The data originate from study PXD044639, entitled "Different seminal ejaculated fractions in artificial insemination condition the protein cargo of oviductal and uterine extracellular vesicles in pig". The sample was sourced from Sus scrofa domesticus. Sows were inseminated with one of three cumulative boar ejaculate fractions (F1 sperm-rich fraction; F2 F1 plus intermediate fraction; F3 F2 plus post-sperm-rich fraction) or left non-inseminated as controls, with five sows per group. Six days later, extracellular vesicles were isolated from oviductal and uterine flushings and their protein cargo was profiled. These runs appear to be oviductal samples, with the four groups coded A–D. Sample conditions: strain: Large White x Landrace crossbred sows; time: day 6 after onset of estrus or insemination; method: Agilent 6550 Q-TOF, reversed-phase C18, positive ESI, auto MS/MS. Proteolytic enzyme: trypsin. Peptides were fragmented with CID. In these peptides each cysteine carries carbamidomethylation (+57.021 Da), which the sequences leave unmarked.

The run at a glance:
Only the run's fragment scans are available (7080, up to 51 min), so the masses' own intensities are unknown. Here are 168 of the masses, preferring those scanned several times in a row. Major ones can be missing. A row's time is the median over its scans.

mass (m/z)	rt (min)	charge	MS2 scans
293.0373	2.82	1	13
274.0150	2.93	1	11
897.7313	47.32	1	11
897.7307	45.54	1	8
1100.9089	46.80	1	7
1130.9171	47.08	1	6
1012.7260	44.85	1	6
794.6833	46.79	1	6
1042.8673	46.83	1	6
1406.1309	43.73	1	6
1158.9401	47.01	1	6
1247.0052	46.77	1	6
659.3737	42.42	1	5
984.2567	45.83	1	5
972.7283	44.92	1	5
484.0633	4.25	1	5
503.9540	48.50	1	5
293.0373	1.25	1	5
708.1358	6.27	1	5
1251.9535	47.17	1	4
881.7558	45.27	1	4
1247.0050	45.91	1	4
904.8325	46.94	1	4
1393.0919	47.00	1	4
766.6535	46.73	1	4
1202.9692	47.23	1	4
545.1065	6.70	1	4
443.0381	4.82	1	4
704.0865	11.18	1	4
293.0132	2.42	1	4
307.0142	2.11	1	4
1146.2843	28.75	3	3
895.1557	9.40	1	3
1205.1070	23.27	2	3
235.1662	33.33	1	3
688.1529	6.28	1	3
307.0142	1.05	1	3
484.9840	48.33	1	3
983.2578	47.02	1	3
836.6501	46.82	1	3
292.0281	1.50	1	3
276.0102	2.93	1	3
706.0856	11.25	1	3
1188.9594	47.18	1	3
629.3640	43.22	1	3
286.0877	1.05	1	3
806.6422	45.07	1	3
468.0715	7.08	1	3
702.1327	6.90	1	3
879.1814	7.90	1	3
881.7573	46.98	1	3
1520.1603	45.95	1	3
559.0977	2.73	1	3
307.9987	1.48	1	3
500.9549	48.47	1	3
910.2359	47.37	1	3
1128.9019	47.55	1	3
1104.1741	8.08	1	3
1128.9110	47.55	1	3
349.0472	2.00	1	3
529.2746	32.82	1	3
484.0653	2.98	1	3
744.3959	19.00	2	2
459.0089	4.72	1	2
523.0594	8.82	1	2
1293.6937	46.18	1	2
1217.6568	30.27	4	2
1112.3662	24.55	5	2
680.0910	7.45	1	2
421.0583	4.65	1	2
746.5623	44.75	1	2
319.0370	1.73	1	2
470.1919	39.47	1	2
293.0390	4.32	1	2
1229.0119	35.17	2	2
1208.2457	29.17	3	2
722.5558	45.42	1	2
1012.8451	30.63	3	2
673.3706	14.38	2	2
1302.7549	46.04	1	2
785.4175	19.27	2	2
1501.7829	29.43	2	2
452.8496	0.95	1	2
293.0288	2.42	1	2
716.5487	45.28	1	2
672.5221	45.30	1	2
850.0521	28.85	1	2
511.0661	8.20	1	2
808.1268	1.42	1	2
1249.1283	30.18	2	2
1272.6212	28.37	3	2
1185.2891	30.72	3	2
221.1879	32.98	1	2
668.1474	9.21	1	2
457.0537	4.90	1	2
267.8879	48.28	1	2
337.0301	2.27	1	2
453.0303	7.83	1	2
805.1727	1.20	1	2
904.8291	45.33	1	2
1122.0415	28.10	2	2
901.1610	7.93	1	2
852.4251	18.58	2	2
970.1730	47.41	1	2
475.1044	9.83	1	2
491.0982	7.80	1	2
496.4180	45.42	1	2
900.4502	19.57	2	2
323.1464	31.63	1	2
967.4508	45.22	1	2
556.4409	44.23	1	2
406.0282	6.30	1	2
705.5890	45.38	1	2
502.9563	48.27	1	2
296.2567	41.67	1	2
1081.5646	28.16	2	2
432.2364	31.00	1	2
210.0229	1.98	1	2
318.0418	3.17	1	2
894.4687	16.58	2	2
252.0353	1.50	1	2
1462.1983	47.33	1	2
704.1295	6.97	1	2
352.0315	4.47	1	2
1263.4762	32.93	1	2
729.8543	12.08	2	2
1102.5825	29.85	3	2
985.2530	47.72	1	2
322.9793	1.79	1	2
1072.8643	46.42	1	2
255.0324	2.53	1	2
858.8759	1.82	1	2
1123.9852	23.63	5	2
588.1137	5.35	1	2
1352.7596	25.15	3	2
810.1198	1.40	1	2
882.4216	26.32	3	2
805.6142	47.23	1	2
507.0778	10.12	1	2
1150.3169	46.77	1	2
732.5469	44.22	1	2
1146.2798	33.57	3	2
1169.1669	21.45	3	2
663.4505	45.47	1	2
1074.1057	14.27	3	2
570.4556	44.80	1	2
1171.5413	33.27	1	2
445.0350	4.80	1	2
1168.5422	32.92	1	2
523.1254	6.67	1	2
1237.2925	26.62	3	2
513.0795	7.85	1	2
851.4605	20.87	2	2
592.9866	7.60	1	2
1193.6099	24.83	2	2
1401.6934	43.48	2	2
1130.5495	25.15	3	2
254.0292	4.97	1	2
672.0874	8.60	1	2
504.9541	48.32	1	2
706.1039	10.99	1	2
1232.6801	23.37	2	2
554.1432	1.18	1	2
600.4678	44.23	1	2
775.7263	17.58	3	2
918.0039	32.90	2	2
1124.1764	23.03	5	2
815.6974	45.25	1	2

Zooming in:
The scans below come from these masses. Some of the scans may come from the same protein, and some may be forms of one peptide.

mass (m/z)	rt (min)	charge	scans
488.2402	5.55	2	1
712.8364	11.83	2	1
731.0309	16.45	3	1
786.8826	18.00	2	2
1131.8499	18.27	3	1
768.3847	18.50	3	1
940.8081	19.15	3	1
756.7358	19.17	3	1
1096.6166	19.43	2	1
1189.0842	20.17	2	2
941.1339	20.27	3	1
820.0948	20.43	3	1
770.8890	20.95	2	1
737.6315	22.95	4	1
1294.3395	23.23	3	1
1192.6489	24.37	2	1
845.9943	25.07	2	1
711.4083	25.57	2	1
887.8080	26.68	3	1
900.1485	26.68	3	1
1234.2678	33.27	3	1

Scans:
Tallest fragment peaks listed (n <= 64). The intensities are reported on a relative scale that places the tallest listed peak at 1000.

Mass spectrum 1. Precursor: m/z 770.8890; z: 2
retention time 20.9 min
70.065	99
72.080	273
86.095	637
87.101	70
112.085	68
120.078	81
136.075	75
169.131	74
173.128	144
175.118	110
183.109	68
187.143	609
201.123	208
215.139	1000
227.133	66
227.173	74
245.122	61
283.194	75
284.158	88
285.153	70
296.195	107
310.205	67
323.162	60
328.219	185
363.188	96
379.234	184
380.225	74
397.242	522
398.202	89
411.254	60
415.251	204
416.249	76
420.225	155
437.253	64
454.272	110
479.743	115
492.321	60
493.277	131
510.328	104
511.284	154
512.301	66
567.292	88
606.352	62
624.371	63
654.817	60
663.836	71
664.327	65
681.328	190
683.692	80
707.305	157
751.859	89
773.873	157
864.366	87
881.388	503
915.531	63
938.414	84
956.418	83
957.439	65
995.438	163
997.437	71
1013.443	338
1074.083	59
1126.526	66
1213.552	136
Interpretation: LTLSIQYDWM[+15.9949]VR
How sure: 50%
Lower-ranked matches: LTLSQIYDWM[+15.9949]VR, probability 25%
These differ by one swap of neighbours.
Annotated peaks (best match):
70.065	99 (?)
72.080	273 (Imm-V)
86.095	637 (Imm-L/I)
87.101	70 (?)
112.085	68 (Imm-R-NH3)
120.078	81 (?)
136.075	75 (Imm-Y)
169.131	74 (?)
173.128	144 (int. LS-CO)
175.118	110 (y1+)
183.109	68 (int. LS-H2O)
187.143	609 (a2+)
201.123	208 (int. LS)
215.139	1000 (b2+)
227.133	66 (?)
227.173	74 (?)
245.122	61 (?)
283.194	75 (?)
284.158	88 (?)
285.153	70 (?)
296.195	107 (?)
310.205	67 (b3-H2O+)
323.162	60 (?)
328.219	185 (b3+)
363.188	96 (?)
379.234	184 (?)
380.225	74 (?)
397.242	522 (b4-H2O+)
398.202	89 (?)
411.254	60 (?)
415.251	204 (b4+)
416.249	76 (?)
420.225	155 (?)
437.253	64 (?)
454.272	110 (?)
479.743	115 (?)
492.321	60 (?)
493.277	131 (?)
510.328	104 (b5-H2O+)
511.284	154 (?)
512.301	66 (?)
567.292	88 (?)
606.352	62 (?)
624.371	63 (?)
654.817	60 (y10-H2O++)
663.836	71 (y10++)
664.327	65 (?)
681.328	190 (?)
683.692	80 (?)
707.305	157 (?)
751.859	89 (?)
773.873	157 (?)
864.366	87 (?)
881.388	503 (?)
915.531	63 (?)
938.414	84 (?)
956.418	83 (?)
957.439	65 (?)
995.438	163 (y7-H2O+)
997.437	71 (?)
1013.443	338 (y7+)
1074.083	59 (?)
1126.526	66 (y8+)
1213.552	136 (y9+)

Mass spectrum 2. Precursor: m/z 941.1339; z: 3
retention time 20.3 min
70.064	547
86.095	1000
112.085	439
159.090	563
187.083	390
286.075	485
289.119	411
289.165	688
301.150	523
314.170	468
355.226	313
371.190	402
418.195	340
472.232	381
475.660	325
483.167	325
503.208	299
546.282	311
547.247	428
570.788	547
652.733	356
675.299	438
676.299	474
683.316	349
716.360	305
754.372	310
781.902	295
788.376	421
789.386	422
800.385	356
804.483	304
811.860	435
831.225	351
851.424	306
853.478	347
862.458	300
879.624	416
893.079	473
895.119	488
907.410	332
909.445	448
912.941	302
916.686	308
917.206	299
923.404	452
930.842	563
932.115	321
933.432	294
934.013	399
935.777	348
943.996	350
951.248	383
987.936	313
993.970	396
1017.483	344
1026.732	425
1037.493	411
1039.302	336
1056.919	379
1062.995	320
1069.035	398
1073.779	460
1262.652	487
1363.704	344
Interpretation: LSKDFSALESQLQDTQELLQEENR
How sure: 90%
Source protein: Myosin-9 (A0A480IXC3)
Annotated peaks:
70.064	547 (?)
86.095	1000 (Imm-L/I)
112.085	439 (?)
159.090	563 (?)
187.083	390 (?)
286.075	485 (?)
289.119	411 (?)
289.165	688 (y2+)
301.150	523 (?)
314.170	468 (?)
355.226	313 (?)
371.190	402 (?)
418.195	340 (?)
472.232	381 (?)
475.660	325 (?)
483.167	325 (?)
503.208	299 (?)
546.282	311 (?)
547.247	428 (y4+)
570.788	547 (y9-H2O++)
652.733	356 (?)
675.299	438 (y5+)
676.299	474 (?)
683.316	349 (?)
716.360	305 (?)
754.372	310 (?)
781.902	295 (b14++)
788.376	421 (y6+)
789.386	422 (y6+ iso1)
800.385	356 (?)
804.483	304 (?)
811.860	435 (?)
831.225	351 (?)
851.424	306 (?)
853.478	347 (?)
862.458	300 (b8+)
879.624	416 (?)
893.079	473 (?)
895.119	488 (?)
907.410	332 (?)
909.445	448 (?)
912.941	302 (?)
916.686	308 (?)
917.206	299 (?)
923.404	452 (?)
930.842	563 (?)
932.115	321 (?)
933.432	294 (?)
934.013	399 (?)
935.777	348 (?)
943.996	350 (?)
951.248	383 (?)
987.936	313 (?)
993.970	396 (?)
1017.483	344 (?)
1026.732	425 (?)
1037.493	411 (?)
1039.302	336 (?)
1056.919	379 (?)
1062.995	320 (?)
1069.035	398 (?)
1073.779	460 (?)
1262.652	487 (?)
1363.704	344 (?)

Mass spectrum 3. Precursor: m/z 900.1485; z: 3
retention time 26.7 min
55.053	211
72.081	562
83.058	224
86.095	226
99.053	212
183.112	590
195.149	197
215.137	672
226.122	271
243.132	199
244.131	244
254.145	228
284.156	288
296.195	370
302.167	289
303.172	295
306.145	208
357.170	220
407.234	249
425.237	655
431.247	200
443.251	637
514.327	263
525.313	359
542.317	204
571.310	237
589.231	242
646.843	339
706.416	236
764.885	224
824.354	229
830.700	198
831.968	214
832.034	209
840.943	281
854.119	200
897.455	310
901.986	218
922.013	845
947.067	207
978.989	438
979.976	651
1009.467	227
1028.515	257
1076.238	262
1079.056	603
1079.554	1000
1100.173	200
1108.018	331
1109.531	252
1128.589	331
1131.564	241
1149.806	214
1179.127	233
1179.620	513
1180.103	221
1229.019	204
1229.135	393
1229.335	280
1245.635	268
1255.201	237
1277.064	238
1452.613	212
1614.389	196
Interpretation: ELVTVTVYNLGTAINTLSSEFDRR
How sure: 90%
Source protein: Fibrocystin-L (PKHD1L1, A0A8D0SJH6)
Annotated peaks:
55.053	211 (?)
72.081	562 (Imm-V)
83.058	224 (?)
86.095	226 (Imm-L/I)
99.053	212 (?)
183.112	590 (?)
195.149	197 (?)
215.137	672 (a2+)
226.122	271 (?)
243.132	199 (b2+)
244.131	244 (?)
254.145	228 (?)
284.156	288 (?)
296.195	370 (?)
302.167	289 (?)
303.172	295 (?)
306.145	208 (?)
357.170	220 (?)
407.234	249 (?)
425.237	655 (b4-H2O+)
431.247	200 (?)
443.251	637 (b4+)
514.327	263 (?)
525.313	359 (?)
542.317	204 (b5+)
571.310	237 (?)
589.231	242 (?)
646.843	339 (?)
706.416	236 (?)
764.885	224 (?)
824.354	229 (?)
830.700	198 (?)
831.968	214 (?)
832.034	209 (?)
840.943	281 (?)
854.119	200 (?)
897.455	310 (y16++)
901.986	218 (?)
922.013	845 (?)
947.067	207 (?)
978.989	438 (y17++)
979.976	651 (?)
1009.467	227 (?)
1028.515	257 (y18++)
1076.238	262 (?)
1079.056	603 (y19++)
1079.554	1000 (y19++ iso1)
1100.173	200 (?)
1108.018	331 (?)
1109.531	252 (?)
1128.589	331 (y20++)
1131.564	241 (?)
1149.806	214 (?)
1179.127	233 (y21++)
1179.620	513 (y21++ iso1)
1180.103	221 (?)
1229.019	204 (?)
1229.135	393 (?)
1229.335	280 (?)
1245.635	268 (?)
1255.201	237 (?)
1277.064	238 (?)
1452.613	212 (?)
1614.389	196 (?)

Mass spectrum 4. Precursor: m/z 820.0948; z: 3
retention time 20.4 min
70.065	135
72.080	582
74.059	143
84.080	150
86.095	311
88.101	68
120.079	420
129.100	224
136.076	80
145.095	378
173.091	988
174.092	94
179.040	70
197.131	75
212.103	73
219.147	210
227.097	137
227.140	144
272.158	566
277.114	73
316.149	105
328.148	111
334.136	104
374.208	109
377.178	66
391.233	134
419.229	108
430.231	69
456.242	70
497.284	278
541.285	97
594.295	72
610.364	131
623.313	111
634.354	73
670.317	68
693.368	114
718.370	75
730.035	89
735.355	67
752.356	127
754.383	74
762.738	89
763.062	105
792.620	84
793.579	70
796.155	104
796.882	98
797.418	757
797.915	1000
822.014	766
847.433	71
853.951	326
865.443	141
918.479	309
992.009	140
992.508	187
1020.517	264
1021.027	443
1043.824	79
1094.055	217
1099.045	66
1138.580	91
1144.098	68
Interpretation: TAVFGFEIPETKGPDSTALPQPR
How sure: 99%
Source protein: Major vault protein (MVP, A0A4X1TW99)
Annotated peaks:
70.065	135 (Imm-P)
72.080	582 (Imm-V)
74.059	143 (a1+)
84.080	150 (Imm-K-NH3)
86.095	311 (Imm-L/I)
88.101	68 (?)
120.079	420 (Imm-F)
129.100	224 (?)
136.076	80 (?)
145.095	378 (a2+)
173.091	988 (b2+)
174.092	94 (?)
179.040	70 (?)
197.131	75 (?)
212.103	73 (?)
219.147	210 (?)
227.097	137 (?)
227.140	144 (?)
272.158	566 (b3+)
277.114	73 (?)
316.149	105 (?)
328.148	111 (int. PET)
334.136	104 (int. GFE)
374.208	109 (?)
377.178	66 (?)
391.233	134 (a4+)
419.229	108 (b4+)
430.231	69 (?)
456.242	70 (int. PETK)
497.284	278 (y4+)
541.285	97 (y10++)
594.295	72 (?)
610.364	131 (y5+)
623.313	111 (b6+)
634.354	73 (?)
670.317	68 (?)
693.368	114 (?)
718.370	75 (?)
730.035	89 (?)
735.355	67 (?)
752.356	127 (b7+)
754.383	74 (?)
762.738	89 (?)
763.062	105 (?)
792.620	84 (?)
793.579	70 (?)
796.155	104 (?)
796.882	98 (?)
797.418	757 (y15++)
797.915	1000 (y15++ iso1)
822.014	766 (?)
847.433	71 (b8-H2O+)
853.951	326 (y16++)
865.443	141 (b8+)
918.479	309 (y17++)
992.009	140 (y18++)
992.508	187 (y18++ iso1)
1020.517	264 (y19++)
1021.027	443 (b20-H2O++)
1043.824	79 (?)
1094.055	217 (b21++)
1099.045	66 (?)
1138.580	91 (y11+)
1144.098	68 (?)

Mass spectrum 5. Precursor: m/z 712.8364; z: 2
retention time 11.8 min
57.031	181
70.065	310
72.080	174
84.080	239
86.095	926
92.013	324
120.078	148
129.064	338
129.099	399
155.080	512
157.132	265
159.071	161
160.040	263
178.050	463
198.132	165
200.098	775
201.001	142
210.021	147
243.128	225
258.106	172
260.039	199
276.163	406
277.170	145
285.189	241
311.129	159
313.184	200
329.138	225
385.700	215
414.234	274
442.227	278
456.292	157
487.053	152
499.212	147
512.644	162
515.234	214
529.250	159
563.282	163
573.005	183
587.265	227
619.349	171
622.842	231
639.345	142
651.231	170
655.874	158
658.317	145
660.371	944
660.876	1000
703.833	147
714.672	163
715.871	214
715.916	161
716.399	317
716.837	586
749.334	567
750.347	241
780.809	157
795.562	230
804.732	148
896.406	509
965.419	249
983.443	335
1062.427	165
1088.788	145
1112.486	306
Interpretation: GAALESFGESAETR
How sure: 99%
Source protein: Tubulin-specific chaperone D (A0A481B9W3)
Annotated peaks:
57.031	181 (?)
70.065	310 (?)
72.080	174 (?)
84.080	239 (?)
86.095	926 (Imm-L/I)
92.013	324 (?)
120.078	148 (Imm-F)
129.064	338 (b2+)
129.099	399 (?)
155.080	512 (?)
157.132	265 (?)
159.071	161 (?)
160.040	263 (?)
178.050	463 (?)
198.132	165 (?)
200.098	775 (b3+)
201.001	142 (?)
210.021	147 (?)
243.128	225 (?)
258.106	172 (?)
260.039	199 (?)
276.163	406 (y2+)
277.170	145 (?)
285.189	241 (a4+)
311.129	159 (?)
313.184	200 (b4+)
329.138	225 (?)
385.700	215 (?)
414.234	274 (a5+)
442.227	278 (b5+)
456.292	157 (?)
487.053	152 (?)
499.212	147 (?)
512.644	162 (?)
515.234	214 (?)
529.250	159 (b6+)
563.282	163 (y5+)
573.005	183 (?)
587.265	227 (?)
619.349	171 (?)
622.842	231 (?)
639.345	142 (?)
651.231	170 (?)
655.874	158 (?)
658.317	145 (b7-H2O+)
660.371	944 (?)
660.876	1000 (?)
703.833	147 (prec-H2O++)
714.672	163 (?)
715.871	214 (?)
715.916	161 (?)
716.399	317 (?)
716.837	586 (?)
749.334	567 (y7+)
750.347	241 (?)
780.809	157 (?)
795.562	230 (?)
804.732	148 (?)
896.406	509 (y8+)
965.419	249 (y9-H2O+)
983.443	335 (y9+)
1062.427	165 (?)
1088.788	145 (?)
1112.486	306 (y10+)

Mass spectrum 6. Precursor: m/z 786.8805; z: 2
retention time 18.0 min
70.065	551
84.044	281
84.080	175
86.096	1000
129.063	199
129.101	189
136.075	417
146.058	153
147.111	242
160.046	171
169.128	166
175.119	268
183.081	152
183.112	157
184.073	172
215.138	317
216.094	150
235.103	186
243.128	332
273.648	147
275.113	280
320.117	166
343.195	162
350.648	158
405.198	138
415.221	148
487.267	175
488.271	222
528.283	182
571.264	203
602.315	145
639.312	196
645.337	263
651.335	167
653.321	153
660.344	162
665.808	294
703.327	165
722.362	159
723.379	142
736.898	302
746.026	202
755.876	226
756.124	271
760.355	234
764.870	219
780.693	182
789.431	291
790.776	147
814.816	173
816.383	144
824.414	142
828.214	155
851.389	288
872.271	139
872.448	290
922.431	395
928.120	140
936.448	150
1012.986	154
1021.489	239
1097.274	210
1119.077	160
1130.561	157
Interpretation: FSGFLVAPDSDVYR
How sure: 90%
Source protein: Fibrocystin-L (PKHD1L1, A0A8D0SJH6)
Annotated peaks:
70.065	551 (Imm-P)
84.044	281 (?)
84.080	175 (?)
86.096	1000 (Imm-L/I)
129.063	199 (?)
129.101	189 (?)
136.075	417 (Imm-Y)
146.058	153 (?)
147.111	242 (?)
160.046	171 (?)
169.128	166 (?)
175.119	268 (y1+)
183.081	152 (?)
183.112	157 (?)
184.073	172 (?)
215.138	317 (?)
216.094	150 (?)
235.103	186 (?)
243.128	332 (?)
273.648	147 (?)
275.113	280 (?)
320.117	166 (?)
343.195	162 (?)
350.648	158 (?)
405.198	138 (?)
415.221	148 (?)
487.267	175 (?)
488.271	222 (?)
528.283	182 (?)
571.264	203 (?)
602.315	145 (?)
639.312	196 (y5+)
645.337	263 (?)
651.335	167 (?)
653.321	153 (?)
660.344	162 (?)
665.808	294 (?)
703.327	165 (?)
722.362	159 (?)
723.379	142 (?)
736.898	302 (?)
746.026	202 (?)
755.876	226 (?)
756.124	271 (?)
760.355	234 (?)
764.870	219 (?)
780.693	182 (?)
789.431	291 (?)
790.776	147 (?)
814.816	173 (?)
816.383	144 (?)
824.414	142 (?)
828.214	155 (?)
851.389	288 (y7+)
872.271	139 (?)
872.448	290 (?)
922.431	395 (y8+)
928.120	140 (?)
936.448	150 (?)
1012.986	154 (?)
1021.489	239 (b10+)
1097.274	210 (?)
1119.077	160 (?)
1130.561	157 (?)

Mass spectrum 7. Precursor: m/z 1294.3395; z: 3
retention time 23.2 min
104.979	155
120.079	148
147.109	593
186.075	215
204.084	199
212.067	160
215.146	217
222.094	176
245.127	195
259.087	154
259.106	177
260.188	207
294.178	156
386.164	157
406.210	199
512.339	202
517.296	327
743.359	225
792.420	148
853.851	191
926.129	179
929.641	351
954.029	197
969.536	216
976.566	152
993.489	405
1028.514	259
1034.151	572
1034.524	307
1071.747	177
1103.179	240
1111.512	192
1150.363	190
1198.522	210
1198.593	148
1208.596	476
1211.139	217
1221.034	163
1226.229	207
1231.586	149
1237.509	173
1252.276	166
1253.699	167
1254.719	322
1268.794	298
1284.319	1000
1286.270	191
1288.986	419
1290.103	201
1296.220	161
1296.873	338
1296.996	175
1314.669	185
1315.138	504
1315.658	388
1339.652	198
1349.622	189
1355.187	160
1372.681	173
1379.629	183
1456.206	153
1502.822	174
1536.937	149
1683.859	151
Interpretation: MLVVLLQANRDPDGRIDEAQVEQDAQALFQAGELK
How sure: 60%
Source protein: Annexin (A0A8D0ZKN2), if the peptide is right
Annotated peaks:
104.979	155 (?)
120.079	148 (Imm-F)
147.109	593 (?)
186.075	215 (?)
204.084	199 (?)
212.067	160 (?)
215.146	217 (?)
222.094	176 (?)
245.127	195 (b2+)
259.087	154 (?)
259.106	177 (?)
260.188	207 (?)
294.178	156 (?)
386.164	157 (?)
406.210	199 (?)
512.339	202 (?)
517.296	327 (y5+)
743.359	225 (?)
792.420	148 (y7+)
853.851	191 (?)
926.129	179 (?)
929.641	351 (?)
954.029	197 (b17++)
969.536	216 (?)
976.566	152 (?)
993.489	405 (?)
1028.514	259 (?)
1034.151	572 (?)
1034.524	307 (?)
1071.747	177 (?)
1103.179	240 (?)
1111.512	192 (?)
1150.363	190 (?)
1198.522	210 (?)
1198.593	148 (?)
1208.596	476 (y22++)
1211.139	217 (?)
1221.034	163 (?)
1226.229	207 (?)
1231.586	149 (?)
1237.509	173 (?)
1252.276	166 (?)
1253.699	167 (b11+)
1254.719	322 (?)
1268.794	298 (?)
1284.319	1000 (?)
1286.270	191 (?)
1288.986	419 (?)
1290.103	201 (?)
1296.220	161 (?)
1296.873	338 (?)
1296.996	175 (?)
1314.669	185 (y24++)
1315.138	504 (?)
1315.658	388 (?)
1339.652	198 (?)
1349.622	189 (?)
1355.187	160 (?)
1372.681	173 (?)
1379.629	183 (?)
1456.206	153 (?)
1502.822	174 (?)
1536.937	149 (?)
1683.859	151 (?)

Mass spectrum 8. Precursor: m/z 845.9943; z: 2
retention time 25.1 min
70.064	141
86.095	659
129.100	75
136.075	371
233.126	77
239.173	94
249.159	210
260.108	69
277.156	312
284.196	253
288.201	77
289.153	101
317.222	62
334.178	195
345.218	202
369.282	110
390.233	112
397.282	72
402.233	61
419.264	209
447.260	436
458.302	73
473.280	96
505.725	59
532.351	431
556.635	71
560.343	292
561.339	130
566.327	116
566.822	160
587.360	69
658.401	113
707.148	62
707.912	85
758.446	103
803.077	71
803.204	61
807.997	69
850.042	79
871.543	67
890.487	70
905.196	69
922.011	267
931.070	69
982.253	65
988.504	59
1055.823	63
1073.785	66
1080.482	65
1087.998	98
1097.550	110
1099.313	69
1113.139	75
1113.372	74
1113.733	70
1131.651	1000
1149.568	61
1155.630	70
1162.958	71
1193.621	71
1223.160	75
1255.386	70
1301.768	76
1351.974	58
Interpretation: LYLGLPYLTAIQGLR
How sure: 99%
Source protein: Lactotransferrin (LTF, P14632)
Annotated peaks:
70.064	141 (Imm-P)
86.095	659 (Imm-L/I)
129.100	75 (?)
136.075	371 (Imm-Y)
233.126	77 (?)
239.173	94 (?)
249.159	210 (a2+)
260.108	69 (?)
277.156	312 (b2+)
284.196	253 (int. LGL)
288.201	77 (y2+)
289.153	101 (?)
317.222	62 (?)
334.178	195 (?)
345.218	202 (y3+)
369.282	110 (?)
390.233	112 (b3+)
397.282	72 (?)
402.233	61 (?)
419.264	209 (a4+)
447.260	436 (b4+)
458.302	73 (?)
473.280	96 (y4+)
505.725	59 (?)
532.351	431 (?)
556.635	71 (?)
560.343	292 (b5+)
561.339	130 (?)
566.327	116 (y10++)
566.822	160 (?)
587.360	69 (?)
658.401	113 (?)
707.148	62 (?)
707.912	85 (y13++)
758.446	103 (y7+)
803.077	71 (?)
803.204	61 (?)
807.997	69 (?)
850.042	79 (?)
871.543	67 (y8+)
890.487	70 (?)
905.196	69 (?)
922.011	267 (?)
931.070	69 (?)
982.253	65 (?)
988.504	59 (?)
1055.823	63 (?)
1073.785	66 (?)
1080.482	65 (?)
1087.998	98 (?)
1097.550	110 (?)
1099.313	69 (?)
1113.139	75 (?)
1113.372	74 (?)
1113.733	70 (?)
1131.651	1000 (y10+)
1149.568	61 (?)
1155.630	70 (?)
1162.958	71 (?)
1193.621	71 (?)
1223.160	75 (?)
1255.386	70 (?)
1301.768	76 (y12+)
1351.974	58 (?)

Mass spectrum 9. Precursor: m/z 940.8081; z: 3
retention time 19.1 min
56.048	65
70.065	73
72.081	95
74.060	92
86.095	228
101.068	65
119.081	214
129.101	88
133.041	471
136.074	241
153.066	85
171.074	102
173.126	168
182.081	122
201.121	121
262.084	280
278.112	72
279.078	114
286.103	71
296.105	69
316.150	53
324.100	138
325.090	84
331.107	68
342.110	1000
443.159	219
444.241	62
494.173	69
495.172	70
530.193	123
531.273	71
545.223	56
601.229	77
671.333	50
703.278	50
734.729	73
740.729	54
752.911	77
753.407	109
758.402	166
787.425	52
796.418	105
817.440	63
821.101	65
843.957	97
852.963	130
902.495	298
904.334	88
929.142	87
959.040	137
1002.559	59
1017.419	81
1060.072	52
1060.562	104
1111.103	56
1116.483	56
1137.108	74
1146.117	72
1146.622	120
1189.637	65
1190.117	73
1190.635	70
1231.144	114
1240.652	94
Interpretation: TVDKSTGKPTLYNVSLVLSDTASTCY
How sure: 99%
Source protein: Ig mu chain C region (A0A8D0SB03)
Annotated peaks:
56.048	65 (?)
70.065	73 (Imm-P)
72.081	95 (Imm-V)
74.060	92 (a1+)
86.095	228 (Imm-L/I)
101.068	65 (?)
119.081	214 (?)
129.101	88 (?)
133.041	471 (Imm-C(cam))
136.074	241 (Imm-Y)
153.066	85 (?)
171.074	102 (?)
173.126	168 (a2+)
182.081	122 (y1+)
201.121	121 (b2+)
262.084	280 (int. TC)
278.112	72 (int. YN)
279.078	114 (?)
286.103	71 (?)
296.105	69 (?)
316.150	53 (b3+)
324.100	138 (y2-H2O+)
325.090	84 (?)
331.107	68 (?)
342.110	1000 (y2+)
443.159	219 (y3+)
444.241	62 (b4+)
494.173	69 (?)
495.172	70 (?)
530.193	123 (y4+)
531.273	71 (b5+)
545.223	56 (?)
601.229	77 (y5+)
671.333	50 (b7-H2O+)
703.278	50 (?)
734.729	73 (?)
740.729	54 (?)
752.911	77 (b14++)
753.407	109 (b14++ iso1)
758.402	166 (?)
787.425	52 (b15-H2O++)
796.418	105 (b15++)
817.440	63 (b8+)
821.101	65 (?)
843.957	97 (b16-H2O++)
852.963	130 (b16++)
902.495	298 (b17++)
904.334	88 (y8+)
929.142	87 (?)
959.040	137 (b18++)
1002.559	59 (b19++)
1017.419	81 (y9+)
1060.072	52 (b20++)
1060.562	104 (?)
1111.103	56 (?)
1116.483	56 (y10+)
1137.108	74 (b22-H2O++)
1146.117	72 (b22++)
1146.622	120 (b22++ iso1)
1189.637	65 (b23++)
1190.117	73 (?)
1190.635	70 (?)
1231.144	114 (b24-H2O++)
1240.652	94 (?)

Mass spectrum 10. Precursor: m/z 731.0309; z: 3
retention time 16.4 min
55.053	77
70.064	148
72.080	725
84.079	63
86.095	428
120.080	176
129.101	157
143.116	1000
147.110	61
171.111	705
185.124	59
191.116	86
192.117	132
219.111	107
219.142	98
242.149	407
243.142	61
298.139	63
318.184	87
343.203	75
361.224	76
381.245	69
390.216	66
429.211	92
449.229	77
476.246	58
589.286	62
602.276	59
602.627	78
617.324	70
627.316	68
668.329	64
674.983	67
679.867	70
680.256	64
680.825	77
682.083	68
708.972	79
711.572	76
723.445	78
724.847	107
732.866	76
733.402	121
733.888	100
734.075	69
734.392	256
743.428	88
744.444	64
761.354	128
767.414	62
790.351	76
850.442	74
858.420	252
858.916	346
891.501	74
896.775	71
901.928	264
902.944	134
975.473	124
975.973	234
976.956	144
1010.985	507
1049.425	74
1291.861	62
Interpretation: AVAFSPVTELKEDTDFEHR
How sure: 60%
Source protein: 6-phosphofructokinase (A0A4X1TAA8), if the peptide is right
Annotated peaks:
55.053	77 (?)
70.064	148 (Imm-P)
72.080	725 (Imm-V)
84.079	63 (?)
86.095	428 (Imm-L/I)
120.080	176 (Imm-F)
129.101	157 (?)
143.116	1000 (a2+)
147.110	61 (?)
171.111	705 (b2+)
185.124	59 (?)
191.116	86 (int. AF-CO)
192.117	132 (?)
219.111	107 (int. AF)
219.142	98 (?)
242.149	407 (b3+)
243.142	61 (?)
298.139	63 (?)
318.184	87 (?)
343.203	75 (?)
361.224	76 (?)
381.245	69 (?)
390.216	66 (?)
429.211	92 (?)
449.229	77 (?)
476.246	58 (b5+)
589.286	62 (?)
602.276	59 (?)
602.627	78 (?)
617.324	70 (?)
627.316	68 (?)
668.329	64 (?)
674.983	67 (?)
679.867	70 (?)
680.256	64 (?)
680.825	77 (?)
682.083	68 (?)
708.972	79 (?)
711.572	76 (?)
723.445	78 (?)
724.847	107 (?)
732.866	76 (?)
733.402	121 (?)
733.888	100 (?)
734.075	69 (?)
734.392	256 (?)
743.428	88 (?)
744.444	64 (?)
761.354	128 (?)
767.414	62 (?)
790.351	76 (?)
850.442	74 (?)
858.420	252 (y14++)
858.916	346 (y14++ iso1)
891.501	74 (?)
896.775	71 (?)
901.928	264 (y15++)
902.944	134 (?)
975.473	124 (y16++)
975.973	234 (y16++ iso1)
976.956	144 (?)
1010.985	507 (y17++)
1049.425	74 (?)
1291.861	62 (?)

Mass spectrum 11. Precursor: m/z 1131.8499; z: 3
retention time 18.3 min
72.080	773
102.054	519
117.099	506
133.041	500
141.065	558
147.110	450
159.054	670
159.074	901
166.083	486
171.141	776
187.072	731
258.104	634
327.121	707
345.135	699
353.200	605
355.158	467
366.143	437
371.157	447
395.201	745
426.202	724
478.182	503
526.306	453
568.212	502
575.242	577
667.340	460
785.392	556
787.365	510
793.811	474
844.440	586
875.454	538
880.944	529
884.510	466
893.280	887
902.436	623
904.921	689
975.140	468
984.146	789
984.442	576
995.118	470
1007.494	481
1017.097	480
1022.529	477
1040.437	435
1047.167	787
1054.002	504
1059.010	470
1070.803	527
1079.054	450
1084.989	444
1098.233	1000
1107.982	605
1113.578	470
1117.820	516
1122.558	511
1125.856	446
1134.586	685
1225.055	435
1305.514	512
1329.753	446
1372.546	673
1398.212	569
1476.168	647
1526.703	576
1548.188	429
Interpretation: GEASVCVEDWESGDRFTCTVTHTDLPSPLK
How sure: 60%
Source protein: Ig mu chain C region (A0A8D0SB03), if the peptide is right
Annotated peaks:
72.080	773 (Imm-V)
102.054	519 (Imm-E)
117.099	506 (?)
133.041	500 (?)
141.065	558 (?)
147.110	450 (?)
159.054	670 (?)
159.074	901 (a2+)
166.083	486 (?)
171.141	776 (?)
187.072	731 (b2+)
258.104	634 (b3+)
327.121	707 (?)
345.135	699 (b4+)
353.200	605 (?)
355.158	467 (?)
366.143	437 (?)
371.157	447 (?)
395.201	745 (?)
426.202	724 (b5-H2O+)
478.182	503 (?)
526.306	453 (?)
568.212	502 (?)
575.242	577 (?)
667.340	460 (?)
785.392	556 (y14++)
787.365	510 (?)
793.811	474 (?)
844.440	586 (?)
875.454	538 (?)
880.944	529 (?)
884.510	466 (?)
893.280	887 (?)
902.436	623 (?)
904.921	689 (?)
975.140	468 (?)
984.146	789 (?)
984.442	576 (?)
995.118	470 (?)
1007.494	481 (?)
1017.097	480 (?)
1022.529	477 (?)
1040.437	435 (?)
1047.167	787 (?)
1054.002	504 (?)
1059.010	470 (?)
1070.803	527 (?)
1079.054	450 (?)
1084.989	444 (?)
1098.233	1000 (?)
1107.982	605 (?)
1113.578	470 (?)
1117.820	516 (?)
1122.558	511 (?)
1125.856	446 (prec-H2O+++)
1134.586	685 (?)
1225.055	435 (?)
1305.514	512 (?)
1329.753	446 (?)
1372.546	673 (?)
1398.212	569 (?)
1476.168	647 (?)
1526.703	576 (?)
1548.188	429 (?)

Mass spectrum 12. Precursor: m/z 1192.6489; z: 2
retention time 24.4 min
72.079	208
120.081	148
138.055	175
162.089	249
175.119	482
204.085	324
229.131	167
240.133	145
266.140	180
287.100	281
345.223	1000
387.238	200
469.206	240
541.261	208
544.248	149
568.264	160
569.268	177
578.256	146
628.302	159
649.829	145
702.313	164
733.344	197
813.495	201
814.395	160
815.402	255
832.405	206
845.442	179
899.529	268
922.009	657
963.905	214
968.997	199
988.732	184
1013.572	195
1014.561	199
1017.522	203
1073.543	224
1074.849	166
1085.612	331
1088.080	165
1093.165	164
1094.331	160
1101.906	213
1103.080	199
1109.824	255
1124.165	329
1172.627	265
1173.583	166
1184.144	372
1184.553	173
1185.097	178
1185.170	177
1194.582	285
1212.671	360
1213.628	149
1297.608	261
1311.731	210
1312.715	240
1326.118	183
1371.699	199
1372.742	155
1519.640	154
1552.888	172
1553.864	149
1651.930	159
Interpretation: SVDNGIFVQLVQANSPASLVGLR
How sure: 90%
Source protein: Syndecan binding protein (SDCBP, A0A8D1PT18)
Annotated peaks:
72.079	208 (Imm-V)
120.081	148 (Imm-F)
138.055	175 (?)
162.089	249 (?)
175.119	482 (y1+)
204.085	324 (?)
229.131	167 (?)
240.133	145 (?)
266.140	180 (?)
287.100	281 (?)
345.223	1000 (y3+)
387.238	200 (?)
469.206	240 (?)
541.261	208 (?)
544.248	149 (?)
568.264	160 (b6-H2O+)
569.268	177 (b6-NH3+)
578.256	146 (?)
628.302	159 (?)
649.829	145 (?)
702.313	164 (?)
733.344	197 (b7+)
813.495	201 (?)
814.395	160 (b8-H2O+)
815.402	255 (b8-NH3+)
832.405	206 (b8+)
845.442	179 (?)
899.529	268 (y9+)
922.009	657 (?)
963.905	214 (?)
968.997	199 (?)
988.732	184 (?)
1013.572	195 (y10+)
1014.561	199 (?)
1017.522	203 (?)
1073.543	224 (b10+)
1074.849	166 (?)
1085.612	331 (?)
1088.080	165 (?)
1093.165	164 (?)
1094.331	160 (?)
1101.906	213 (?)
1103.080	199 (?)
1109.824	255 (?)
1124.165	329 (?)
1172.627	265 (b11+)
1173.583	166 (?)
1184.144	372 (prec-NH3++)
1184.553	173 (?)
1185.097	178 (?)
1185.170	177 (?)
1194.582	285 (?)
1212.671	360 (y12+)
1213.628	149 (?)
1297.608	261 (?)
1311.731	210 (y13+)
1312.715	240 (?)
1326.118	183 (?)
1371.699	199 (b13+)
1372.742	155 (?)
1519.640	154 (?)
1552.888	172 (y15+)
1553.864	149 (?)
1651.930	159 (y16+)

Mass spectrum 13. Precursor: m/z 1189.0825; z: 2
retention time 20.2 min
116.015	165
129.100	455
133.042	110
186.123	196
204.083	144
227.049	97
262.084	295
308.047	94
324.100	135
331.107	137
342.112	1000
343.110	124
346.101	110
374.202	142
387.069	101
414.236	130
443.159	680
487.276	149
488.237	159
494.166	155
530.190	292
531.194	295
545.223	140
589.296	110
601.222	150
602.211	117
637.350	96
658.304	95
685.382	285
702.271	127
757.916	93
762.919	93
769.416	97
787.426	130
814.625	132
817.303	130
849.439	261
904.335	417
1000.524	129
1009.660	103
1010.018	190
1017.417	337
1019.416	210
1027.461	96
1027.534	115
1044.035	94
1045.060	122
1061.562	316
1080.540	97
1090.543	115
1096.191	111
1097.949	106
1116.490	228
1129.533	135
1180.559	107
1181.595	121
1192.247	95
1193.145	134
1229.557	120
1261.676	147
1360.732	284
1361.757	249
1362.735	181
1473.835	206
Compared with scan 9, the neutral mass is about 443.25 Da lighter. The peaks in common include scan 9's y2+, y3+, y4+, y5+, y8+, y9+ and y10+.
Interpretation: STGKPTLYNVSLVLSDTASTCY
How sure: 99%
Source protein: Ig mu chain C region (A0A8D0SB03)
Annotated peaks:
116.015	165 (?)
129.100	455 (?)
133.042	110 (Imm-C(cam))
186.123	196 (int. GK)
204.083	144 (?)
227.049	97 (?)
262.084	295 (int. TC)
308.047	94 (?)
324.100	135 (y2-H2O+)
331.107	137 (?)
342.112	1000 (y2+)
343.110	124 (?)
346.101	110 (?)
374.202	142 (b4+)
387.069	101 (?)
414.236	130 (int. NVSL)
443.159	680 (y3+)
487.276	149 (?)
488.237	159 (?)
494.166	155 (?)
530.190	292 (y4+)
531.194	295 (?)
545.223	140 (?)
589.296	110 (int. PTLYN)
601.222	150 (y5+)
602.211	117 (?)
637.350	96 (?)
658.304	95 (?)
685.382	285 (b7+)
702.271	127 (y6+)
757.916	93 (?)
762.919	93 (?)
769.416	97 (?)
787.426	130 (?)
814.625	132 (?)
817.303	130 (y7+)
849.439	261 (?)
904.335	417 (y8+)
1000.524	129 (?)
1009.660	103 (?)
1010.018	190 (b20-NH3++)
1017.417	337 (y9+)
1019.416	210 (?)
1027.461	96 (?)
1027.534	115 (?)
1044.035	94 (?)
1045.060	122 (?)
1061.562	316 (b10+)
1080.540	97 (?)
1090.543	115 (?)
1096.191	111 (?)
1097.949	106 (?)
1116.490	228 (y10+)
1129.533	135 (?)
1180.559	107 (prec-NH3++)
1181.595	121 (?)
1192.247	95 (?)
1193.145	134 (?)
1229.557	120 (y11+)
1261.676	147 (b12+)
1360.732	284 (b13+)
1361.757	249 (?)
1362.735	181 (?)
1473.835	206 (b14+)

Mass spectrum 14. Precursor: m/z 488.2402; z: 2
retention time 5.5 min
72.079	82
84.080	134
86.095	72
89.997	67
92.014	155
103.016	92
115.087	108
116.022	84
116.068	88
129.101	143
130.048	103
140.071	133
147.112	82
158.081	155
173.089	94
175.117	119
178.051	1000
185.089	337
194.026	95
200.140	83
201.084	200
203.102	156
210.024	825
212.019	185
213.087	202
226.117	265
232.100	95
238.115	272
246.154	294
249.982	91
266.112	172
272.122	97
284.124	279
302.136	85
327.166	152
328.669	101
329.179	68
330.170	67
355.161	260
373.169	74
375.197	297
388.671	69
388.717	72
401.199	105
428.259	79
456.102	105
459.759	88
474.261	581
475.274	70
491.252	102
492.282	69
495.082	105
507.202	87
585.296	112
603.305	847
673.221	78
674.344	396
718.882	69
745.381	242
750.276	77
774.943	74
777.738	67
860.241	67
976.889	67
Interpretation: ETAAEVEAR
How sure: 99%
Source protein: Lactotransferrin (LTF, P14632)
Annotated peaks:
72.079	82 (Imm-V)
84.080	134 (?)
86.095	72 (?)
89.997	67 (?)
92.014	155 (?)
103.016	92 (?)
115.087	108 (?)
116.022	84 (?)
116.068	88 (?)
129.101	143 (?)
130.048	103 (?)
140.071	133 (?)
147.112	82 (?)
158.081	155 (?)
173.089	94 (?)
175.117	119 (y1+)
178.051	1000 (?)
185.089	337 (?)
194.026	95 (?)
200.140	83 (?)
201.084	200 (?)
203.102	156 (a2+)
210.024	825 (?)
212.019	185 (?)
213.087	202 (b2-H2O+)
226.117	265 (?)
232.100	95 (?)
238.115	272 (?)
246.154	294 (y2+)
249.982	91 (?)
266.112	172 (?)
272.122	97 (int. AAE)
284.124	279 (b3-H2O+)
302.136	85 (b3+)
327.166	152 (?)
328.669	101 (y6-H2O++)
329.179	68 (?)
330.170	67 (?)
355.161	260 (b4-H2O+)
373.169	74 (b4+)
375.197	297 (y3+)
388.671	69 (?)
388.717	72 (?)
401.199	105 (?)
428.259	79 (?)
456.102	105 (?)
459.759	88 (?)
474.261	581 (y4+)
475.274	70 (?)
491.252	102 (?)
492.282	69 (?)
495.082	105 (?)
507.202	87 (?)
585.296	112 (y5-H2O+)
603.305	847 (y5+)
673.221	78 (?)
674.344	396 (y6+)
718.882	69 (?)
745.381	242 (y7+)
750.276	77 (?)
774.943	74 (?)
777.738	67 (?)
860.241	67 (?)
976.889	67 (?)

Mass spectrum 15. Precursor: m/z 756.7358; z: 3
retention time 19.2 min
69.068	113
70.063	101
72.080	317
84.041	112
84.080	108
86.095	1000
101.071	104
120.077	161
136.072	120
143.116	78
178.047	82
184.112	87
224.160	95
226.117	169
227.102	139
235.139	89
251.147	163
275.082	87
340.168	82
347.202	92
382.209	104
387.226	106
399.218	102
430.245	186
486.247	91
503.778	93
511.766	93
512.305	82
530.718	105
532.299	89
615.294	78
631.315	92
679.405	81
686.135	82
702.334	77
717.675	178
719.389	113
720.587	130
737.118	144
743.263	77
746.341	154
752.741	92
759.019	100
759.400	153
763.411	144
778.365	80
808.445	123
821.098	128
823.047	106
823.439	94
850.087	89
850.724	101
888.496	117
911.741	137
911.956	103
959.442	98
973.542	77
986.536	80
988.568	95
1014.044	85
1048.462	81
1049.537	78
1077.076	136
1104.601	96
Interpretation: HLPTINSLEVGGDIQLTHVQP
How sure: 60%
Source protein: Galectin (LGALS9, A0A0B8RTI7), if the peptide is right
Annotated peaks:
69.068	113 (?)
70.063	101 (Imm-P)
72.080	317 (Imm-V)
84.041	112 (?)
84.080	108 (?)
86.095	1000 (Imm-L/I)
101.071	104 (Imm-Q)
120.077	161 (?)
136.072	120 (?)
143.116	78 (?)
178.047	82 (?)
184.112	87 (?)
224.160	95 (?)
226.117	169 (y2-H2O+)
227.102	139 (y2-NH3+)
235.139	89 (?)
251.147	163 (b2+)
275.082	87 (?)
340.168	82 (?)
347.202	92 (?)
382.209	104 (b7++)
387.226	106 (?)
399.218	102 (?)
430.245	186 (b8-NH3++)
486.247	91 (?)
503.778	93 (?)
511.766	93 (?)
512.305	82 (?)
530.718	105 (?)
532.299	89 (?)
615.294	78 (?)
631.315	92 (?)
679.405	81 (?)
686.135	82 (?)
702.334	77 (?)
717.675	178 (?)
719.389	113 (?)
720.587	130 (?)
737.118	144 (?)
743.263	77 (?)
746.341	154 (?)
752.741	92 (?)
759.019	100 (?)
759.400	153 (?)
763.411	144 (b7+)
778.365	80 (?)
808.445	123 (?)
821.098	128 (?)
823.047	106 (?)
823.439	94 (?)
850.087	89 (?)
850.724	101 (?)
888.496	117 (?)
911.741	137 (?)
911.956	103 (?)
959.442	98 (?)
973.542	77 (?)
986.536	80 (?)
988.568	95 (?)
1014.044	85 (?)
1048.462	81 (?)
1049.537	78 (?)
1077.076	136 (b20++)
1104.601	96 (b10+)

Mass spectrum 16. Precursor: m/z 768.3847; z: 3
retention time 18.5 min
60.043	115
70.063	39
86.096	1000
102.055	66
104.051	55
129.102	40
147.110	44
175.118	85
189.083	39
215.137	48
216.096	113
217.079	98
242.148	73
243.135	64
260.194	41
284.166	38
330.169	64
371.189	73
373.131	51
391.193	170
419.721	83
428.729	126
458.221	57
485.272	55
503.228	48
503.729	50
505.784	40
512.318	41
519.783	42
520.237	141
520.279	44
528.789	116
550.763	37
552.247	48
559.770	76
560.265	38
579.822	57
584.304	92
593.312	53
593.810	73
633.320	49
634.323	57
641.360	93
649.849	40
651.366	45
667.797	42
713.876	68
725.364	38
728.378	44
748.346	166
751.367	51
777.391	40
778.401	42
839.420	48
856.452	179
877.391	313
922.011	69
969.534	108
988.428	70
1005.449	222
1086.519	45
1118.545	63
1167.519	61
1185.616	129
Interpretation: IRELESQISELQEDLESER
How sure: 99%
Source protein: Myosin-9 (A0A480IXC3)
Annotated peaks:
60.043	115 (Imm-S)
70.063	39 (?)
86.096	1000 (Imm-L/I)
102.055	66 (Imm-E)
104.051	55 (?)
129.102	40 (?)
147.110	44 (?)
175.118	85 (y1+)
189.083	39 (?)
215.137	48 (int. EL-CO)
216.096	113 (int. SQ)
217.079	98 (?)
242.148	73 (int. QI)
243.135	64 (int. EL)
260.194	41 (?)
284.166	38 (?)
330.169	64 (?)
371.189	73 (int. ELQ)
373.131	51 (?)
391.193	170 (y3+)
419.721	83 (b7-H2O++)
428.729	126 (b7++)
458.221	57 (int. LESQ)
485.272	55 (b8++)
503.228	48 (y8++)
503.729	50 (y8++ iso1)
505.784	40 (?)
512.318	41 (b4+)
519.783	42 (b9-H2O++)
520.237	141 (y4+)
520.279	44 (b9-NH3++)
528.789	116 (b9++)
550.763	37 (y9-H2O++)
552.247	48 (?)
559.770	76 (y9++)
560.265	38 (?)
579.822	57 (?)
584.304	92 (b10-H2O++)
593.312	53 (b10++)
593.810	73 (b10++ iso1)
633.320	49 (y5+)
634.323	57 (?)
641.360	93 (b5+)
649.849	40 (b11++)
651.366	45 (?)
667.797	42 (?)
713.876	68 (b12++)
725.364	38 (?)
728.378	44 (?)
748.346	166 (y6+)
751.367	51 (?)
777.391	40 (?)
778.401	42 (b13++)
839.420	48 (b7-NH3+)
856.452	179 (b7+)
877.391	313 (y7+)
922.011	69 (?)
969.534	108 (b8+)
988.428	70 (y8-NH3+)
1005.449	222 (y8+)
1086.519	45 (y18-H2O++)
1118.545	63 (y9+)
1167.519	61 (?)
1185.616	129 (b10+)

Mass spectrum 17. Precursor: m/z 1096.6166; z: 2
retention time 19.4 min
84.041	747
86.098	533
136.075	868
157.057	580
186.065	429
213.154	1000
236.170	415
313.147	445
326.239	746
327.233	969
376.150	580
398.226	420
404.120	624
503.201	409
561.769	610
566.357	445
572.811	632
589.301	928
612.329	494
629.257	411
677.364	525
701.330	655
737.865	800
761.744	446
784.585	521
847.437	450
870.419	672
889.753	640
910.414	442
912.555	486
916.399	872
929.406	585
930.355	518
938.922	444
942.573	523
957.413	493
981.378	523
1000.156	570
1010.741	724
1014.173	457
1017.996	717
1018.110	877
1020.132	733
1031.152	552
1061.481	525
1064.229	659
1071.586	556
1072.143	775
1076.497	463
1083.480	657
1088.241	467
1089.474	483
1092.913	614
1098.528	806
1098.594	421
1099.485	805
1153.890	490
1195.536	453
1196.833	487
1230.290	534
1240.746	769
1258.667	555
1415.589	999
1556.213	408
Interpretation: no confident match

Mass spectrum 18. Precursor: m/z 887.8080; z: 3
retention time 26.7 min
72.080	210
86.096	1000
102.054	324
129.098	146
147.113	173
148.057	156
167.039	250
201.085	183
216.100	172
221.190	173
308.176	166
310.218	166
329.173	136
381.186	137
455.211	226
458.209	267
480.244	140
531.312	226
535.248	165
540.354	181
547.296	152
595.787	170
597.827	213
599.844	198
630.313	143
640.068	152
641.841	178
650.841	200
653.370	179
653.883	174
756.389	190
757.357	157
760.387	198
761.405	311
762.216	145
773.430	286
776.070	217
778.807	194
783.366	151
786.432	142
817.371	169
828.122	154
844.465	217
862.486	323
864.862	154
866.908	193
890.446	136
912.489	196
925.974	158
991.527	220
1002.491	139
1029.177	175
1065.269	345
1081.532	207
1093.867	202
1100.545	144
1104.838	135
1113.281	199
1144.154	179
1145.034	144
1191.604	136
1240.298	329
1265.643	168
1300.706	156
Interpretation: EAAVKESGDVLLSGAEIFAELGEVVK with an M+1 precursor
How sure: 60%
Source protein: Ketimine reductase mu-crystallin (A0A480NX20), if the peptide is right
Annotated peaks:
72.080	210 (Imm-V)
86.096	1000 (Imm-L/I)
102.054	324 (a1+)
129.098	146 (?)
147.113	173 (y1+)
148.057	156 (?)
167.039	250 (?)
201.085	183 (b2+)
216.100	172 (?)
221.190	173 (?)
308.176	166 (?)
310.218	166 (?)
329.173	136 (?)
381.186	137 (?)
455.211	226 (?)
458.209	267 (?)
480.244	140 (?)
531.312	226 (y5+)
535.248	165 (?)
540.354	181 (?)
547.296	152 (?)
595.787	170 (?)
597.827	213 (b12-H2O++)
599.844	198 (?)
630.313	143 (?)
640.068	152 (?)
641.841	178 (b13-NH3++)
650.841	200 (?)
653.370	179 (?)
653.883	174 (?)
756.389	190 (?)
757.357	157 (?)
760.387	198 (?)
761.405	311 (?)
762.216	145 (?)
773.430	286 (y7+)
776.070	217 (?)
778.807	194 (?)
783.366	151 (?)
786.432	142 (?)
817.371	169 (?)
828.122	154 (?)
844.465	217 (y8+)
862.486	323 (?)
864.862	154 (?)
866.908	193 (?)
890.446	136 (?)
912.489	196 (?)
925.974	158 (?)
991.527	220 (y9+)
1002.491	139 (?)
1029.177	175 (?)
1065.269	345 (?)
1081.532	207 (b11-H2O+)
1093.867	202 (?)
1100.545	144 (?)
1104.838	135 (?)
1113.281	199 (?)
1144.154	179 (?)
1145.034	144 (?)
1191.604	136 (?)
1240.298	329 (?)
1265.643	168 (?)
1300.706	156 (?)

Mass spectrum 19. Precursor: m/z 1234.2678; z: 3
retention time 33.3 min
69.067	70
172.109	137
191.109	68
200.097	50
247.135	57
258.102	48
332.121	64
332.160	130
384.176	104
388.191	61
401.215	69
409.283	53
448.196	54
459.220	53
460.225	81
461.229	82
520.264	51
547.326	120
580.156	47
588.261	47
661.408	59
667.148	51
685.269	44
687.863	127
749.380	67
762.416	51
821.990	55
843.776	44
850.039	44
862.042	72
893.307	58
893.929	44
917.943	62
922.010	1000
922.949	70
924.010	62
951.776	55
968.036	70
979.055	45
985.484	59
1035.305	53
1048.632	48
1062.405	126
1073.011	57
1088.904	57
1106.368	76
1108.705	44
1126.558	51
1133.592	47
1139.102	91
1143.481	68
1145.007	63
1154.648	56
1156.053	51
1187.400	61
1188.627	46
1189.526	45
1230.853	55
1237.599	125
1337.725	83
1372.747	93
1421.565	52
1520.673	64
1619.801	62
Interpretation: [-17.0265]-QYLAQEGVIDQISNIIVGADSDPFSSFYLPGFVK
How sure: 60%
Source protein: 26S proteasome non-ATPase regulatory subunit 5 (PSMD5, A0A4X1UT36), if the peptide is right
Annotated peaks:
69.067	70 (?)
172.109	137 (?)
191.109	68 (?)
200.097	50 (?)
247.135	57 (?)
258.102	48 (?)
332.121	64 (?)
332.160	130 (?)
384.176	104 (?)
388.191	61 (b3+)
401.215	69 (?)
409.283	53 (?)
448.196	54 (?)
459.220	53 (b4+)
460.225	81 (?)
461.229	82 (?)
520.264	51 (?)
547.326	120 (y5+)
580.156	47 (?)
588.261	47 (?)
661.408	59 (?)
667.148	51 (?)
685.269	44 (?)
687.863	127 (?)
749.380	67 (?)
762.416	51 (?)
821.990	55 (?)
843.776	44 (?)
850.039	44 (?)
862.042	72 (?)
893.307	58 (?)
893.929	44 (?)
917.943	62 (?)
922.010	1000 (?)
922.949	70 (?)
924.010	62 (?)
951.776	55 (?)
968.036	70 (?)
979.055	45 (?)
985.484	59 (b9+)
1035.305	53 (?)
1048.632	48 (?)
1062.405	126 (?)
1073.011	57 (?)
1088.904	57 (?)
1106.368	76 (?)
1108.705	44 (?)
1126.558	51 (?)
1133.592	47 (?)
1139.102	91 (?)
1143.481	68 (?)
1145.007	63 (?)
1154.648	56 (?)
1156.053	51 (?)
1187.400	61 (?)
1188.627	46 (?)
1189.526	45 (?)
1230.853	55 (?)
1237.599	125 (?)
1337.725	83 (?)
1372.747	93 (?)
1421.565	52 (?)
1520.673	64 (?)
1619.801	62 (?)

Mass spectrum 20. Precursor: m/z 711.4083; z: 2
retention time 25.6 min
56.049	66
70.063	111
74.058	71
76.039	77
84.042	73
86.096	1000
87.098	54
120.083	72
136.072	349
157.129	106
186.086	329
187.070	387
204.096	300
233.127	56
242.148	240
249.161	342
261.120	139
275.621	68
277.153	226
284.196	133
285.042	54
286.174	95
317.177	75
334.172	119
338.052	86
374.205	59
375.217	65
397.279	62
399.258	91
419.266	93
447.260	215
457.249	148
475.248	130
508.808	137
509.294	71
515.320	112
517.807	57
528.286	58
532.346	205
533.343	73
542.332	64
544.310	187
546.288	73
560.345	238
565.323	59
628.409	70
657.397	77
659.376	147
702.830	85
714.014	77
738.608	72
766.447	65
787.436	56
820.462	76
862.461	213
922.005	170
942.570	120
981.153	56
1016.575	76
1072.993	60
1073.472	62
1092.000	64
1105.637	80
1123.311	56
Relative to scan 8, this peptide measures about 269.17 Da lighter. The peaks in common include that scan's b2+, b4+ and b5+. Shifted by that mass: scan 8's y10+ to 862.461 (y8+ here).
Interpretation: LYLGLPYLTAIQG
How sure: 99%
Source protein: Lactotransferrin (LTF, P14632)
Annotated peaks:
56.049	66 (?)
70.063	111 (Imm-P)
74.058	71 (?)
76.039	77 (y1+)
84.042	73 (?)
86.096	1000 (Imm-L/I)
87.098	54 (Imm-L/I iso1)
120.083	72 (?)
136.072	349 (?)
157.129	106 (?)
186.086	329 (y2-H2O+)
187.070	387 (y2-NH3+)
204.096	300 (y2+)
233.127	56 (?)
242.148	240 (int. IQ)
249.161	342 (a2+)
261.120	139 (?)
275.621	68 (?)
277.153	226 (b2+)
284.196	133 (int. LGL)
285.042	54 (?)
286.174	95 (int. LTA)
317.177	75 (y3+)
334.172	119 (?)
338.052	86 (?)
374.205	59 (int. LPY)
375.217	65 (?)
397.279	62 (?)
399.258	91 (int. LTAI)
419.266	93 (a4+)
447.260	215 (b4+)
457.249	148 (?)
475.248	130 (?)
508.808	137 (?)
509.294	71 (?)
515.320	112 (?)
517.807	57 (?)
528.286	58 (?)
532.346	205 (a5+)
533.343	73 (?)
542.332	64 (b5-H2O+)
544.310	187 (?)
546.288	73 (?)
560.345	238 (b5+)
565.323	59 (?)
628.409	70 (?)
657.397	77 (b6+)
659.376	147 (int. PYLTAI)
702.830	85 (?)
714.014	77 (?)
738.608	72 (?)
766.447	65 (?)
787.436	56 (?)
820.462	76 (b7+)
862.461	213 (y8+)
922.005	170 (?)
942.570	120 (?)
981.153	56 (?)
1016.575	76 (b9-H2O+)
1072.993	60 (?)
1073.472	62 (?)
1092.000	64 (?)
1105.637	80 (b10+)
1123.311	56 (?)

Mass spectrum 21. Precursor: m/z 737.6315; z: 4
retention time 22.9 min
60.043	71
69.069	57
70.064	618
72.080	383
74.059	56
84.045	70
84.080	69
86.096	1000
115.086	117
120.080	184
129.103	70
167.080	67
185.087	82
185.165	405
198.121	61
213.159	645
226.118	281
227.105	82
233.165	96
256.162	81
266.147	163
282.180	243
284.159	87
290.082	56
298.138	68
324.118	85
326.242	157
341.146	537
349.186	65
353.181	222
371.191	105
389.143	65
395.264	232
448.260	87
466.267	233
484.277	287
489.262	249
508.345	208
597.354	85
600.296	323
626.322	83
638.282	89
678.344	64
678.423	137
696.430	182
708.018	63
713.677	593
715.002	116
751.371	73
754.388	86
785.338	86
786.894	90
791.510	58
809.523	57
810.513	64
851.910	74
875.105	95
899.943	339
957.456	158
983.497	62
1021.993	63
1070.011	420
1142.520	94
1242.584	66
Interpretation: VLLPSVSIPQDPEAFLVCEVQHPSGTK
How sure: 99%
Source protein: Ig mu chain C region (A0A8D0SB03)
Annotated peaks:
60.043	71 (Imm-S)
69.069	57 (?)
70.064	618 (Imm-P)
72.080	383 (Imm-V)
74.059	56 (y1++)
84.045	70 (Imm-E-H2O)
84.080	69 (Imm-K-NH3)
86.096	1000 (Imm-L/I)
115.086	117 (?)
120.080	184 (Imm-F)
129.103	70 (y1-H2O+)
167.080	67 (?)
185.087	82 (?)
185.165	405 (a2+)
198.121	61 (int. PQ-CO)
213.159	645 (b2+)
226.118	281 (int. PQ)
227.105	82 (?)
233.165	96 (?)
256.162	81 (?)
266.147	163 (int. PSV-H2O)
282.180	243 (?)
284.159	87 (int. PSV)
290.082	56 (int. CE)
298.138	68 (int. PEA)
324.118	85 (?)
326.242	157 (b3+)
341.146	537 (int. PQD)
349.186	65 (?)
353.181	222 (?)
371.191	105 (int. PSVS)
389.143	65 (?)
395.264	232 (?)
448.260	87 (?)
466.267	233 (?)
484.277	287 (int. PSVSI)
489.262	249 (y5+)
508.345	208 (?)
597.354	85 (?)
600.296	323 (y16+++)
626.322	83 (y6+)
638.282	89 (?)
678.344	64 (?)
678.423	137 (b7-H2O+)
696.430	182 (b7+)
708.018	63 (?)
713.677	593 (y19+++)
715.002	116 (?)
751.371	73 (y13++)
754.388	86 (y7+)
785.338	86 (?)
786.894	90 (y14++)
791.510	58 (b8-H2O+)
809.523	57 (b8+)
810.513	64 (?)
851.910	74 (?)
875.105	95 (?)
899.943	339 (y16++)
957.456	158 (y17++)
983.497	62 (?)
1021.993	63 (?)
1070.011	420 (y19++)
1142.520	94 (y10+)
1242.584	66 (?)

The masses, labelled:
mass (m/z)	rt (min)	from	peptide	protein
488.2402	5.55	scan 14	ETAAEVEAR	LTF
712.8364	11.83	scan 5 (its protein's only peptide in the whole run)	GAALESFGESAETR	Tubulin-specific chaperone D (A0A481B9W3) (rests on one peptide)
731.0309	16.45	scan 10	AVAFSPVTELKEDTDFEHR (uncertain)	6-phosphofructokinase (A0A4X1TAA8), if the peptide is right
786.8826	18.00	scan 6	FSGFLVAPDSDVYR	PKHD1L1
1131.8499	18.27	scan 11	GEASVCVEDWESGDRFTCTVTHTDLPSPLK (uncertain)	Ig mu chain C region (A0A8D0SB03), if the peptide is right
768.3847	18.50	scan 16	IRELESQISELQEDLESER	Myosin-9 (A0A480IXC3)
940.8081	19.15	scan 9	TVDKSTGKPTLYNVSLVLSDTASTCY	Ig mu chain C region (A0A8D0SB03)
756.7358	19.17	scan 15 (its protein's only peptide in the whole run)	HLPTINSLEVGGDIQLTHVQP (uncertain)	LGALS9, if the peptide is right (rests on one peptide)
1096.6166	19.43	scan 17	unknown	-
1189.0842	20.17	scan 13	STGKPTLYNVSLVLSDTASTCY	Ig mu chain C region (A0A8D0SB03)
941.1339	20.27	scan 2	LSKDFSALESQLQDTQELLQEENR	Myosin-9 (A0A480IXC3)
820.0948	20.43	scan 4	TAVFGFEIPETKGPDSTALPQPR	MVP
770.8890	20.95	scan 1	LTLSIQYDWM[+15.9949]VR (only a guess)	-
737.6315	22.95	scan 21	VLLPSVSIPQDPEAFLVCEVQHPSGTK	Ig mu chain C region (A0A8D0SB03)
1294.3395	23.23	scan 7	MLVVLLQANRDPDGRIDEAQVEQDAQALFQAGELK (uncertain)	Annexin (A0A8D0ZKN2), if the peptide is right
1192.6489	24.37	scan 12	SVDNGIFVQLVQANSPASLVGLR	SDCBP
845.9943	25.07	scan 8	LYLGLPYLTAIQGLR	LTF
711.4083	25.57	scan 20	LYLGLPYLTAIQG	LTF
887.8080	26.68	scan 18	EAAVKESGDVLLSGAEIFAELGEVVK with an M+1 precursor (uncertain)	Ketimine reductase mu-crystallin (A0A480NX20), if the peptide is right
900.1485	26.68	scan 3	ELVTVTVYNLGTAINTLSSEFDRR	PKHD1L1
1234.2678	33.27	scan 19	[-17.0265]-QYLAQEGVIDQISNIIVGADSDPFSSFYLPGFVK (uncertain)	PSMD5, if the peptide is right

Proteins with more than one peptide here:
- Scans 2 and 16: 2 peptides of Myosin-9 (A0A480IXC3). These scans cover residues 1106-1124 and 1299-1322 of its 1960 residues.
- Scans 3 and 6: 2 peptides of Fibrocystin-L (PKHD1L1, A0A8D0SJH6). These scans cover residues 392-405 and 1630-1653 of its 4241 residues.
- Scans 8, 14 and 20: 3 peptides of Lactotransferrin (LTF, P14632). These scans cover residues 333-356 of its 704 residues.
- Scans 9, 13 and 21: 3 peptides of Ig mu chain C region (A0A8D0SB03). These scans cover residues 143-169 and 501-526 of its 526 residues. Scan 11 may belong here too.